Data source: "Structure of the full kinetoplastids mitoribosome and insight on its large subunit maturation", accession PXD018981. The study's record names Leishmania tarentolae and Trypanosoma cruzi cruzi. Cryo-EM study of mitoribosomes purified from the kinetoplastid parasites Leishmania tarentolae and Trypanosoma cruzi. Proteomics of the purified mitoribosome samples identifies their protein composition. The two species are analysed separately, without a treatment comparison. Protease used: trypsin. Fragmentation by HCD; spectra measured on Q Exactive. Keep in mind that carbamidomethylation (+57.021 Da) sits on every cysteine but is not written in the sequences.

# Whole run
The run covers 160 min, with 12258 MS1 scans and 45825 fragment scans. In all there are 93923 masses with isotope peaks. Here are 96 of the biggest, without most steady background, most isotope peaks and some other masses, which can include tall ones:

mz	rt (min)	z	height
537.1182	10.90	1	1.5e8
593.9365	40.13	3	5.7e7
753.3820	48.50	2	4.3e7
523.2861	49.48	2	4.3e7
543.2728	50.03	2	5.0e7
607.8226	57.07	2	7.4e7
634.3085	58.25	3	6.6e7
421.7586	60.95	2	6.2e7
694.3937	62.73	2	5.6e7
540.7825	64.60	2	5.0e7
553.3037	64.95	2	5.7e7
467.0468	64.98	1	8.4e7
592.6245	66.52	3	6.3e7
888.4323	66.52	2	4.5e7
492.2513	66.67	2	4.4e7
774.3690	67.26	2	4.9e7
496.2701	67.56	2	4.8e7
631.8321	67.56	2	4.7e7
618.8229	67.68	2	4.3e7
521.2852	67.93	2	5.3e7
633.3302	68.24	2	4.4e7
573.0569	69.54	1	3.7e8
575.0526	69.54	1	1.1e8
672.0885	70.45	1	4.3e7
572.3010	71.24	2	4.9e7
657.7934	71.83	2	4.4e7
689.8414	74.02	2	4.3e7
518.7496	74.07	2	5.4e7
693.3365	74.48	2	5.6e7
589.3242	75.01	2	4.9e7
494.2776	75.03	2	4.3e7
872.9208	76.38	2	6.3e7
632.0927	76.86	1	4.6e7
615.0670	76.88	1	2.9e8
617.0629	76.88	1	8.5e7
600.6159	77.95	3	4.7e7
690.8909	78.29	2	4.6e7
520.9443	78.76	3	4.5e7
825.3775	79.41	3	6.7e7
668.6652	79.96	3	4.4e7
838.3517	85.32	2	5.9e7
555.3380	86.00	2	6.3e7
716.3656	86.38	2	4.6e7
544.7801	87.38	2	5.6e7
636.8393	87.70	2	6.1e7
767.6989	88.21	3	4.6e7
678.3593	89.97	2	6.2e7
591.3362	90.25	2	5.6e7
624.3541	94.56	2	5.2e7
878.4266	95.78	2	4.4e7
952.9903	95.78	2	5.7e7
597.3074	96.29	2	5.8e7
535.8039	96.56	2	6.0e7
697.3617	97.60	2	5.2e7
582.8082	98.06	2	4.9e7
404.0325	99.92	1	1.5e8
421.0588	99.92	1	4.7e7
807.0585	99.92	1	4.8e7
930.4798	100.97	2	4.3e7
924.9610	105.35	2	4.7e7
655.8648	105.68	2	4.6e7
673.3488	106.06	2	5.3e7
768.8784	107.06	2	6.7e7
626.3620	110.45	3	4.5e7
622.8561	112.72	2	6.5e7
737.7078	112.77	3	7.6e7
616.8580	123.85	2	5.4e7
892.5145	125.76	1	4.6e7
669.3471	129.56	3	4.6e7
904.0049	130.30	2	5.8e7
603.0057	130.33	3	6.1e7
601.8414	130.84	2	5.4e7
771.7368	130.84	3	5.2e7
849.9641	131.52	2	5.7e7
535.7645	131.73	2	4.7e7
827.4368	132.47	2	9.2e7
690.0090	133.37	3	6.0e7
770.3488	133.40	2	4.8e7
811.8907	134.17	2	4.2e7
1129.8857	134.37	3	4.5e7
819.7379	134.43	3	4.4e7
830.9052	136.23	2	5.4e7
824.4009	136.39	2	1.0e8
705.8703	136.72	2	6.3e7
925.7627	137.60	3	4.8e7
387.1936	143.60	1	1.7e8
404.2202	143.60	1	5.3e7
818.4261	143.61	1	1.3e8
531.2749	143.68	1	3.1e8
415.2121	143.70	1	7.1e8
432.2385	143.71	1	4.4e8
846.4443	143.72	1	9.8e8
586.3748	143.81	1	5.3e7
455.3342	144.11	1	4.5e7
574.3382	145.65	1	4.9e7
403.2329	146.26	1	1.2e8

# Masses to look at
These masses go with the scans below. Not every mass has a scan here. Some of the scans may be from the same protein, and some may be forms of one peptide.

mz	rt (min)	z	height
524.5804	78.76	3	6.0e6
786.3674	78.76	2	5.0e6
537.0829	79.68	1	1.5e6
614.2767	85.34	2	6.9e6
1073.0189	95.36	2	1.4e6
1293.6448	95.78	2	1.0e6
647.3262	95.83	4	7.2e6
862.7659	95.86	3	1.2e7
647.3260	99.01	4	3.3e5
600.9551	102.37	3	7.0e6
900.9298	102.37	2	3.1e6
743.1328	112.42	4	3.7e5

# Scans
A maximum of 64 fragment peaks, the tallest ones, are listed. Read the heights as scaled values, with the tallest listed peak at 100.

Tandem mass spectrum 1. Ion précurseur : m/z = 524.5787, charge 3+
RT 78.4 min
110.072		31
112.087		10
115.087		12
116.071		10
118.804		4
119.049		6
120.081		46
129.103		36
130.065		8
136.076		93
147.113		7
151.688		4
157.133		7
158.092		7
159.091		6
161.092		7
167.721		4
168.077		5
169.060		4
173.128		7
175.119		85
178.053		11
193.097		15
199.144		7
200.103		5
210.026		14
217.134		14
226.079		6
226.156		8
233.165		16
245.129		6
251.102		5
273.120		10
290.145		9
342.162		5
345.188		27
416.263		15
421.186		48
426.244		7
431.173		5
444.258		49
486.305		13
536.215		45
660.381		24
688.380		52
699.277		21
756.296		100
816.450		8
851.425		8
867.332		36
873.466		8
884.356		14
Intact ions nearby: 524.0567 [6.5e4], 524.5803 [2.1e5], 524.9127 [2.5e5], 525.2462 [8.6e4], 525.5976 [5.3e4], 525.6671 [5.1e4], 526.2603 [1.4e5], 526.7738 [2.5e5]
Likeliest peptide: TSRVPFQGYDMDR
How sure: 99%
Interpreted peaks:
112.09  immonium R-NH3
120.08  immonium F
136.08  immonium Y
158.09  y1-NH3
161.09  a2
175.12  y1
217.13  internal PF-CO
245.13  internal PF
273.12  y2-NH3
290.15  y2
345.19  b3
416.26  a4
421.19  y3
426.24  b4-H2O
444.26  b4
536.22  y4
660.38  a6
688.38  b6
699.28  y5
756.30  y6
816.45  b7
867.33  y7-NH3
873.47  b8
884.36  y7

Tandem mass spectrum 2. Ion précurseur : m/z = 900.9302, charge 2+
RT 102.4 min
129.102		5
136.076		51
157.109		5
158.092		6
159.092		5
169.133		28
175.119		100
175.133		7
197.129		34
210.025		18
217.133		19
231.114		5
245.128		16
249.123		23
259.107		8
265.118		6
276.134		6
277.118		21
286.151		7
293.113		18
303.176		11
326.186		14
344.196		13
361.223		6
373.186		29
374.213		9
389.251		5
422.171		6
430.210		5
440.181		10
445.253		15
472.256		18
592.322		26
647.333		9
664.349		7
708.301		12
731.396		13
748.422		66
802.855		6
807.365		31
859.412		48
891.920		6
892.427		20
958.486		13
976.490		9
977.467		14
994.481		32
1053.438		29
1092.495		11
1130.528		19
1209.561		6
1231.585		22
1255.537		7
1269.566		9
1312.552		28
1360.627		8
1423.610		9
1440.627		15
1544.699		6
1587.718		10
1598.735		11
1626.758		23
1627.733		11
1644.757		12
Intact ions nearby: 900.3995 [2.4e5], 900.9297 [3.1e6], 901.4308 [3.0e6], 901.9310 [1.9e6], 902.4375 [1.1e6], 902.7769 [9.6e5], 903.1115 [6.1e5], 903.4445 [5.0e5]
Likeliest peptide: VPFQGYDMDRFAAQR
How sure: 99%
Interpreted peaks:
136.08  immonium Y
157.11  y1-H2O
158.09  y1-NH3
169.13  a2
175.12  y1
197.13  b2
217.13  internal PF-CO
245.13  internal PF
276.13  internal FQ
286.15  y2-NH3
303.18  y2
326.19  b3-H2O
344.20  b3
373.19  internal PFQ
374.21  y3
430.21  internal PFQG
445.25  y4
472.26  b4
592.32  y5
708.30  internal PFQGYD
731.40  y6-NH3
748.42  y6
802.86  y13^2+
807.37  b7
891.92  precursor-H2O^2+
892.43  precursor-NH3^2+
976.49  y8-H2O
977.47  y8-NH3
994.48  y8
1053.44  b9
1092.50  y9-NH3
1255.54  y10-NH3
1312.55  y11-NH3
1440.63  y12-NH3
1587.72  y13-NH3
1598.74  a14
1626.76  b14

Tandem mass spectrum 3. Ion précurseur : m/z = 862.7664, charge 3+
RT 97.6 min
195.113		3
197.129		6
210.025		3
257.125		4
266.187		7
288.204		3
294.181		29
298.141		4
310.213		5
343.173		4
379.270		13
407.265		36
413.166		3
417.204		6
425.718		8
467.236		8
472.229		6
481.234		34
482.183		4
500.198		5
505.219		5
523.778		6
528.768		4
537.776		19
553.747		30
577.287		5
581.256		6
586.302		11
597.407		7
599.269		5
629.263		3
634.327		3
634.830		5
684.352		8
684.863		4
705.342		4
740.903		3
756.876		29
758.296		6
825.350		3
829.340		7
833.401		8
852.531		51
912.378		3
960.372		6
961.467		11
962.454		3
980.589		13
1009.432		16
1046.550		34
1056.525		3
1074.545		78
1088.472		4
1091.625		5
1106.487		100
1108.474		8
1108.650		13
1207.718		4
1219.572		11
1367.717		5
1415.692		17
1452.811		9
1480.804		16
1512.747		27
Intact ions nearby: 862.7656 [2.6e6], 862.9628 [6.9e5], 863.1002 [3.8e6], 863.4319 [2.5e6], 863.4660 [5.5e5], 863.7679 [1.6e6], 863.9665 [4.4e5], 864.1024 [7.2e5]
Likeliest peptide: EGRPHGAQQLPPVIPPSSMEEAMK
How sure: 99%
Interpreted peaks:
195.11  internal PP
197.13  internal PV
257.13  internal QQ
294.18  internal PPV
310.21  internal PVI
343.17  b3
407.27  internal LPPV
417.20  b8^2+
472.23  b9-H2O^2+
481.23  b9^2+
505.22  y9^2+
528.77  b10-H2O^2+
537.78  b10^2+
553.75  y10^2+
577.29  b5
586.30  b11^2+
629.26  internal PPSSME
634.83  b12^2+
705.34  b7
740.90  b14^2+
756.88  y14^2+
825.35  y7
833.40  b8
912.38  y8
961.47  b9
1009.43  y9
1046.55  a10
1056.53  b10-H2O
1074.55  b10
1088.47  y10-H2O
1106.49  y10
1219.57  y11
1367.72  b13
1415.69  y13
1452.81  a14
1480.80  b14
1512.75  y14

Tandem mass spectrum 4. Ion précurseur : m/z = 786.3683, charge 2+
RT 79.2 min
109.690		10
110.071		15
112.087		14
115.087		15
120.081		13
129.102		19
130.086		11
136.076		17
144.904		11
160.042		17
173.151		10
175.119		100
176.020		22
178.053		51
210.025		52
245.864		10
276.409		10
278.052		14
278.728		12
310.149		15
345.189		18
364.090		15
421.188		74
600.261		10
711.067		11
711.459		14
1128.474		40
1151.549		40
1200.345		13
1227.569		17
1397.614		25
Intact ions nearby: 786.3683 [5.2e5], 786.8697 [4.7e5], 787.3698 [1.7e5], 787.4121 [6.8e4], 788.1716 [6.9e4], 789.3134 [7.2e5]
The same neutral mass as scan 1, in a different charge state. Shared peaks include that scan's b3, y1 and y3.
Likeliest peptide: TSRVPFQGYDMDR
How sure: 90%
Interpreted peaks:
112.09  immonium R-NH3
120.08  immonium F
136.08  immonium Y
175.12  y1
345.19  b3
421.19  y3
1128.47  y9
1151.55  b10
1397.61  b12

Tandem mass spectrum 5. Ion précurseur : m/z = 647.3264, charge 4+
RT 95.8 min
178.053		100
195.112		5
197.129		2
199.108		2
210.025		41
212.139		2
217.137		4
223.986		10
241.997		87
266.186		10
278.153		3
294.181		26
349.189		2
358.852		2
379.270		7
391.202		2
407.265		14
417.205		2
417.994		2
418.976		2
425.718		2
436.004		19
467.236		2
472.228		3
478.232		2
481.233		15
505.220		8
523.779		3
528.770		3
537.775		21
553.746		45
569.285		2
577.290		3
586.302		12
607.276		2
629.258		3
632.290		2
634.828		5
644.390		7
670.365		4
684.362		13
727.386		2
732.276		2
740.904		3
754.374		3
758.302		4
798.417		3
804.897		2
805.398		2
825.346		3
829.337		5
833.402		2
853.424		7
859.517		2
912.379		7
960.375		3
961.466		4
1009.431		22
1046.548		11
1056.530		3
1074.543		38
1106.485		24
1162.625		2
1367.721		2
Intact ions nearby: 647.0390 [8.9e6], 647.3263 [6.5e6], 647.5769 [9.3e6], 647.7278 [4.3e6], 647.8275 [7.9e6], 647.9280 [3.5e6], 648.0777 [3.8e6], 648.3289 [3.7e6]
Same neutral mass as scan 3, in a different charge state, but 2 min earlier. Recurring here: scan 3's b13, b14^2+, y7, y8, y9, y9^2+, y10 and y10^2+.
Likeliest peptide: EGRPHGAQQLPPVIPPSSMEEAMK
How sure: 99%
Interpreted peaks:
278.15  y2
294.18  internal PPV
349.19  y3
358.85  b10^3+
391.20  b11^3+
407.27  internal LPPV
417.21  b8^2+
472.23  b9-H2O^2+
478.23  y4
481.23  b9^2+
505.22  y9^2+
528.77  b10-H2O^2+
537.78  b10^2+
553.75  y10^2+
577.29  b5
586.30  b11^2+
607.28  y5
629.26  internal PPSSME
634.83  b12^2+
684.36  b13^2+
740.90  b14^2+
804.90  y15-NH3^2+
805.40  y15-NH3^2+ isotope
825.35  y7
833.40  b8
912.38  y8
961.47  b9
1009.43  y9
1046.55  a10
1056.53  b10-H2O
1074.54  b10
1106.49  y10
1367.72  b13

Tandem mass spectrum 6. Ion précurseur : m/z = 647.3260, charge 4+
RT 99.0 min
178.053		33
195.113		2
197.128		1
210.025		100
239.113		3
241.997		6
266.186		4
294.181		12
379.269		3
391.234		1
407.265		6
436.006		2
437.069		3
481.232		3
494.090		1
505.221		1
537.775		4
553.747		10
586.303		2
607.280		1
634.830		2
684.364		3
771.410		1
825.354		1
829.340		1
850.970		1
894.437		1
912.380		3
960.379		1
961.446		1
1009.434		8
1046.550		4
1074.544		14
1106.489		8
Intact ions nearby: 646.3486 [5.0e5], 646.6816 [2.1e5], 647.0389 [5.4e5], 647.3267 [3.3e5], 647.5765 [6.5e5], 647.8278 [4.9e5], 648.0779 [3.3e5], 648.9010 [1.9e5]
Same precursor as scan 5, but 3 min later. The peaks in common include that scan's b13^2+, y5, y7, y8, y9, y9^2+, y10 and y10^2+.
Likeliest peptide: EGRPHGAQQLPPVIPPSSMEEAMK
How sure: 90%
Interpreted peaks:
294.18  internal PPV
407.27  internal LPPV
481.23  b9^2+
505.22  y9^2+
537.78  b10^2+
553.75  y10^2+
586.30  b11^2+
607.28  y5
634.83  b12^2+
684.36  b13^2+
825.35  y7
912.38  y8
1009.43  y9
1046.55  a10
1074.54  b10
1106.49  y10

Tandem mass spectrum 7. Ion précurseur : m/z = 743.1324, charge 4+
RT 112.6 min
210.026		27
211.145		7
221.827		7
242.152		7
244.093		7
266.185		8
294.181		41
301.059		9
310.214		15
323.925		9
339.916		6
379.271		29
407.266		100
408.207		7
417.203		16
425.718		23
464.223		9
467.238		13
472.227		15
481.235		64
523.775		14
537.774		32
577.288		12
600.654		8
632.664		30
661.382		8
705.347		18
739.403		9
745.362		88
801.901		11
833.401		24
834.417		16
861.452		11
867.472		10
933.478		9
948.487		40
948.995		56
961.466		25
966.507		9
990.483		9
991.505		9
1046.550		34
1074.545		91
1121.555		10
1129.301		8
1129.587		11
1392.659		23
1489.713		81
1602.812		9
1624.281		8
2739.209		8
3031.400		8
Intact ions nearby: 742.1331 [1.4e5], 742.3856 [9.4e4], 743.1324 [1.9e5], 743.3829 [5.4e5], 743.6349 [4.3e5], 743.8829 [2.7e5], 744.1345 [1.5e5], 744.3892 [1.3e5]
Against scan 3, this peptide measures about 383.22 Da heavier. Shared peaks include that scan's b5, b7, b8, b8^2+, b9, b9^2+, b10 and b10^2+. Moved by the same mass, divided by the ion's charge: scan 3's y9 to 1392.66 (y12 here), y10 to 1489.71 (y13 here), y10^2+ to 745.36 (y13^2+ here), y11 to 1602.81 (y14 here), y14^2+ to 948.49 (y17^2+ here).
Likeliest peptide: EGRPHGAQQLPPVIPPSSMEEAMKNLR
How sure: 90%
Interpreted peaks:
211.15  internal LP
242.15  internal QL
294.18  internal PPV
310.21  internal PVI
407.27  internal LPPV
417.20  b8^2+
472.23  b9-H2O^2+
481.24  b9^2+
537.77  b10^2+
577.29  b5
632.66  y17^3+
661.38  y5
705.35  b7
745.36  y13^2+
801.90  y14^2+
833.40  b8
861.45  y7
948.49  y17^2+
949.00  y17^2+ isotope
961.47  b9
1046.55  a10
1074.55  b10
1121.56  y9
1392.66  y12
1489.71  y13
1602.81  y14

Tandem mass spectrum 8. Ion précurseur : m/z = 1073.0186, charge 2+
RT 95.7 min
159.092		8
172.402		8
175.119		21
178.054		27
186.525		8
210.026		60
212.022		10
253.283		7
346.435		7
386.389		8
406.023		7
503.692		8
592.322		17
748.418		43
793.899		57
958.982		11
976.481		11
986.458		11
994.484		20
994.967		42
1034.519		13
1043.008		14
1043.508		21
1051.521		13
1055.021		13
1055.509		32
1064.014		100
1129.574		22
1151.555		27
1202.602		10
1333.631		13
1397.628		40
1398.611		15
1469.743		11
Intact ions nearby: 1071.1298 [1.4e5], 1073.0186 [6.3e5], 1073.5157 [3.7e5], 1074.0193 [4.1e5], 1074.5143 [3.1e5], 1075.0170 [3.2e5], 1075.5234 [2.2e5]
Compared with scan 2, the neutral mass is about 344.18 Da heavier. Shared peaks include that scan's y1, y5, y6 and y8. Shifted by that mass: that scan's b7 to 1151.56 (b10 here), b9 to 1397.63 (b12 here).
Likeliest peptide: TSRVPFQGYDMDRFAAQR
How sure: 60%
Interpreted peaks:
175.12  y1
592.32  y5
748.42  y6
976.48  y8-H2O
994.48  y8
1064.01  precursor-H2O^2+
1151.56  b10
1397.63  b12

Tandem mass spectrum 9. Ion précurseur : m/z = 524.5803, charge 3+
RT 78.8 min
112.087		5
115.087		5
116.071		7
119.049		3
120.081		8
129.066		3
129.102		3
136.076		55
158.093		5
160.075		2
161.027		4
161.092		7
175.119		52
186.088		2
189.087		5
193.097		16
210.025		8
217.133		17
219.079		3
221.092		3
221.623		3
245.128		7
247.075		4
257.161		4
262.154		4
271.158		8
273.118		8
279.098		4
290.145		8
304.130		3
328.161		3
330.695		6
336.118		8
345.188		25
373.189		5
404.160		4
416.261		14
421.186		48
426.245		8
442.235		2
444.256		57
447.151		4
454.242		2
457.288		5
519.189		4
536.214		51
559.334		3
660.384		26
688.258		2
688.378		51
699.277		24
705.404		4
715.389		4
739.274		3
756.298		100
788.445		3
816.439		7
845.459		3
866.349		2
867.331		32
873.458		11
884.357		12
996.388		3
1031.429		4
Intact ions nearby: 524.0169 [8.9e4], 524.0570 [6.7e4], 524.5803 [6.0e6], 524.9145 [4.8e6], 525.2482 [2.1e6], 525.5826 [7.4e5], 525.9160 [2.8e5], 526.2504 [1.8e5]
Same neutral mass as scan 4, in a different charge state and at about the same time. The peaks in common include that scan's b3, y1 and y3.
Likeliest peptide: TSRVPFQGYDMDR
How sure: 99%
Interpreted peaks:
112.09  immonium R-NH3
120.08  immonium F
136.08  immonium Y
158.09  y1-NH3
161.09  a2
175.12  y1
186.09  internal QG
189.09  b2
193.10  internal GY-CO
217.13  internal PF-CO
219.08  internal DM-CO
221.09  internal GY
245.13  internal PF
247.08  internal DM
262.15  b5-H2O^2+
271.16  b5^2+
273.12  y2-NH3
279.10  internal YD
290.15  y2
328.16  b3-NH3
336.12  internal GYD
345.19  b3
373.19  internal PFQ
404.16  y3-NH3
416.26  a4
421.19  y3
426.25  b4-H2O
444.26  b4
519.19  y4-NH3
536.21  y4
660.38  a6
688.38  b6
699.28  y5
739.27  y6-NH3
756.30  y6
788.45  a7
816.44  b7
845.46  a8
866.35  y7-H2O
867.33  y7-NH3
873.46  b8
884.36  y7
1031.43  y8

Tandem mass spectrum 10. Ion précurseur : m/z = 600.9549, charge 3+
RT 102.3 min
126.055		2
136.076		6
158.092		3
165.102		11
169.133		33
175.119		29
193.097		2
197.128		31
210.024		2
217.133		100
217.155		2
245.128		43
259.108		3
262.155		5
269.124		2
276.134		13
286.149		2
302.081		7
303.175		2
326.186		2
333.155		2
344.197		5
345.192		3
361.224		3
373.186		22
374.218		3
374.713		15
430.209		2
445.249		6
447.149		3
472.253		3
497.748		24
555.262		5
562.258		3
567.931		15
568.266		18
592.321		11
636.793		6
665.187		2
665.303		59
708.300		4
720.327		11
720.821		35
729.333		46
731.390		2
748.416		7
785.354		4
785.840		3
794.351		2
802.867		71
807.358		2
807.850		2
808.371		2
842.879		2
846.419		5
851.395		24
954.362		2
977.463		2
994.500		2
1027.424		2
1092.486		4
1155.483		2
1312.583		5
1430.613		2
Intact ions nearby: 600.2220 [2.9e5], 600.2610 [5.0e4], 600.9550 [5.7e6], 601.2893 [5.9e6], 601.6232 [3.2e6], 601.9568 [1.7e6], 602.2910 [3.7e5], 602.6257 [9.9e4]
Same neutral mass as scan 2, in a different charge state and at about the same time. The peaks in common include scan 2's y1, y2, y3, y4, y5, y6, y8 and y13^2+.
Likeliest peptide: VPFQGYDMDRFAAQR
How sure: 99%
Interpreted peaks:
136.08  immonium Y
158.09  y1-NH3
169.13  a2
175.12  y1
197.13  b2
217.13  internal PF-CO
245.13  internal PF
276.13  internal FQ
286.15  y2-NH3
303.18  y2
326.19  b3-H2O
333.16  internal FQG
344.20  b3
373.19  internal PFQ
374.22  y3
374.71  y6^2+
430.21  internal PFQG
445.25  y4
472.25  b4
497.75  y8^2+
555.26  y9^2+
567.93  y14^3+
568.27  y14^3+ isotope
592.32  y5
636.79  y10^2+
665.30  y11^2+
708.30  internal PFQGYD
720.33  y12-H2O^2+
720.82  y12-NH3^2+
729.33  y12^2+
731.39  y6-NH3
748.42  y6
794.35  y13-NH3^2+
802.87  y13^2+
807.36  b7
842.88  y14-NH3^2+
846.42  y7-NH3
851.40  y14^2+
977.46  y8-NH3
994.50  y8
1092.49  y9-NH3
1312.58  y11-NH3

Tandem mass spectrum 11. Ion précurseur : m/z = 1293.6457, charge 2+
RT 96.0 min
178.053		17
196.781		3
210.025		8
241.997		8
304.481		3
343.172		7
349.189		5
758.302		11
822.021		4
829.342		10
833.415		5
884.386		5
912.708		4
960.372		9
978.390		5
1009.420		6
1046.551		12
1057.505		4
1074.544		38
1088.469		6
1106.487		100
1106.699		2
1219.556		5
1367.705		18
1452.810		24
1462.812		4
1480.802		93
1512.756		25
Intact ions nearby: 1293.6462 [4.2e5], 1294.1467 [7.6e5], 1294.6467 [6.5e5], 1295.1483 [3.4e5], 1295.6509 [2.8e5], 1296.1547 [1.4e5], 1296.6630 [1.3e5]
The same neutral mass as scan 5, at another charge and at about the same time. Shared peaks include that scan's b8, b10, b13, y3, y9 and y10.
Likeliest peptide: EGRPHGAQQLPPVIPPSSMEEAMK
How sure: 90%
Interpreted peaks:
343.17  b3
349.19  y3
833.42  b8
1009.42  y9
1046.55  a10
1057.51  b10-NH3
1074.54  b10
1088.47  y10-H2O
1106.49  y10
1219.56  y11
1367.71  b13
1452.81  a14
1462.81  b14-H2O
1480.80  b14
1512.76  y14

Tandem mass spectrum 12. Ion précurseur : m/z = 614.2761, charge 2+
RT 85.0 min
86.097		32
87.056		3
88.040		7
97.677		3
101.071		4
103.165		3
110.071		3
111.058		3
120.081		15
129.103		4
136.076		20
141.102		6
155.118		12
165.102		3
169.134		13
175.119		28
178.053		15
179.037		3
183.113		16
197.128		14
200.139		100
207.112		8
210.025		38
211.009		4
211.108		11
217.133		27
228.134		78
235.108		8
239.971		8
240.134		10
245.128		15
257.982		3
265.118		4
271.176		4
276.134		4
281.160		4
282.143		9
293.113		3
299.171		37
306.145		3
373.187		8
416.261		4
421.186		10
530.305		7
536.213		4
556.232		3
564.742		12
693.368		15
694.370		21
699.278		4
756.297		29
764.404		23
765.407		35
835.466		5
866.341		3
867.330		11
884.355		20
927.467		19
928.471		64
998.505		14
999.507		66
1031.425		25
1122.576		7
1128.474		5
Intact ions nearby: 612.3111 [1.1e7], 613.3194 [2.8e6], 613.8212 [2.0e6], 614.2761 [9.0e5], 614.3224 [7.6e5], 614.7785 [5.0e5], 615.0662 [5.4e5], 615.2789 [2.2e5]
Relative to scan 1, this peptide measures about 344.18 Da lighter. Shared peaks include that scan's y1, y3, y4, y5, y6 and y7.
Likeliest peptide: VPFQGYDMDR
How sure: 99%
Interpreted peaks:
88.04  immonium D
101.07  immonium Q
120.08  immonium F
136.08  immonium Y
169.13  a2
175.12  y1
197.13  b2
373.19  internal PFQ
421.19  y3
536.21  y4
556.23  y9-NH3^2+
564.74  y9^2+
699.28  y5
756.30  y6
866.34  y7-H2O
867.33  y7-NH3
884.36  y7
1031.43  y8
1128.47  y9
Likely co-fragmented peptide: NLAYAYNGALR (2+, m/z 613.32): b2 228.13, b3 299.17, y4 416.26, y5 530.31, y6 693.37, y7 764.40, y8 927.47, y9 998.51

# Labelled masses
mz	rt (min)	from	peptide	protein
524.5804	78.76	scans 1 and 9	TSRVPFQGYDMDR	Uncharacterized protein (A0A640KKQ5)
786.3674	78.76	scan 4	TSRVPFQGYDMDR	Uncharacterized protein (A0A640KKQ5)
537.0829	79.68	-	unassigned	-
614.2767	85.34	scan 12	VPFQGYDMDR	Uncharacterized protein (A0A640KKQ5)
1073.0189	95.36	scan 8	TSRVPFQGYDMDRFAAQR (uncertain)	Uncharacterized protein (A0A640KKQ5), if the peptide is right
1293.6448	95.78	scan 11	EGRPHGAQQLPPVIPPSSMEEAMK	Uncharacterized protein (A0A640KKQ5)
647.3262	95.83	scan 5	EGRPHGAQQLPPVIPPSSMEEAMK	Uncharacterized protein (A0A640KKQ5)
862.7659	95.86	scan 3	EGRPHGAQQLPPVIPPSSMEEAMK	Uncharacterized protein (A0A640KKQ5)
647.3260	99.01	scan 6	EGRPHGAQQLPPVIPPSSMEEAMK	Uncharacterized protein (A0A640KKQ5)
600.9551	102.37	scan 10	VPFQGYDMDRFAAQR	Uncharacterized protein (A0A640KKQ5)
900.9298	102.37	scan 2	VPFQGYDMDRFAAQR	Uncharacterized protein (A0A640KKQ5)
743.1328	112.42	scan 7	EGRPHGAQQLPPVIPPSSMEEAMKNLR	Uncharacterized protein (A0A640KKQ5)

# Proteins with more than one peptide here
- Scans 1, 2, 3, 4, 5, 6, 7, 9, 10, 11 and 12: 5 peptides of Uncharacterized protein (LtaPh_2719700, A0A640KKQ5). These scans cover residues 322-366 of its 1249 residues. Scan 8 may belong here too.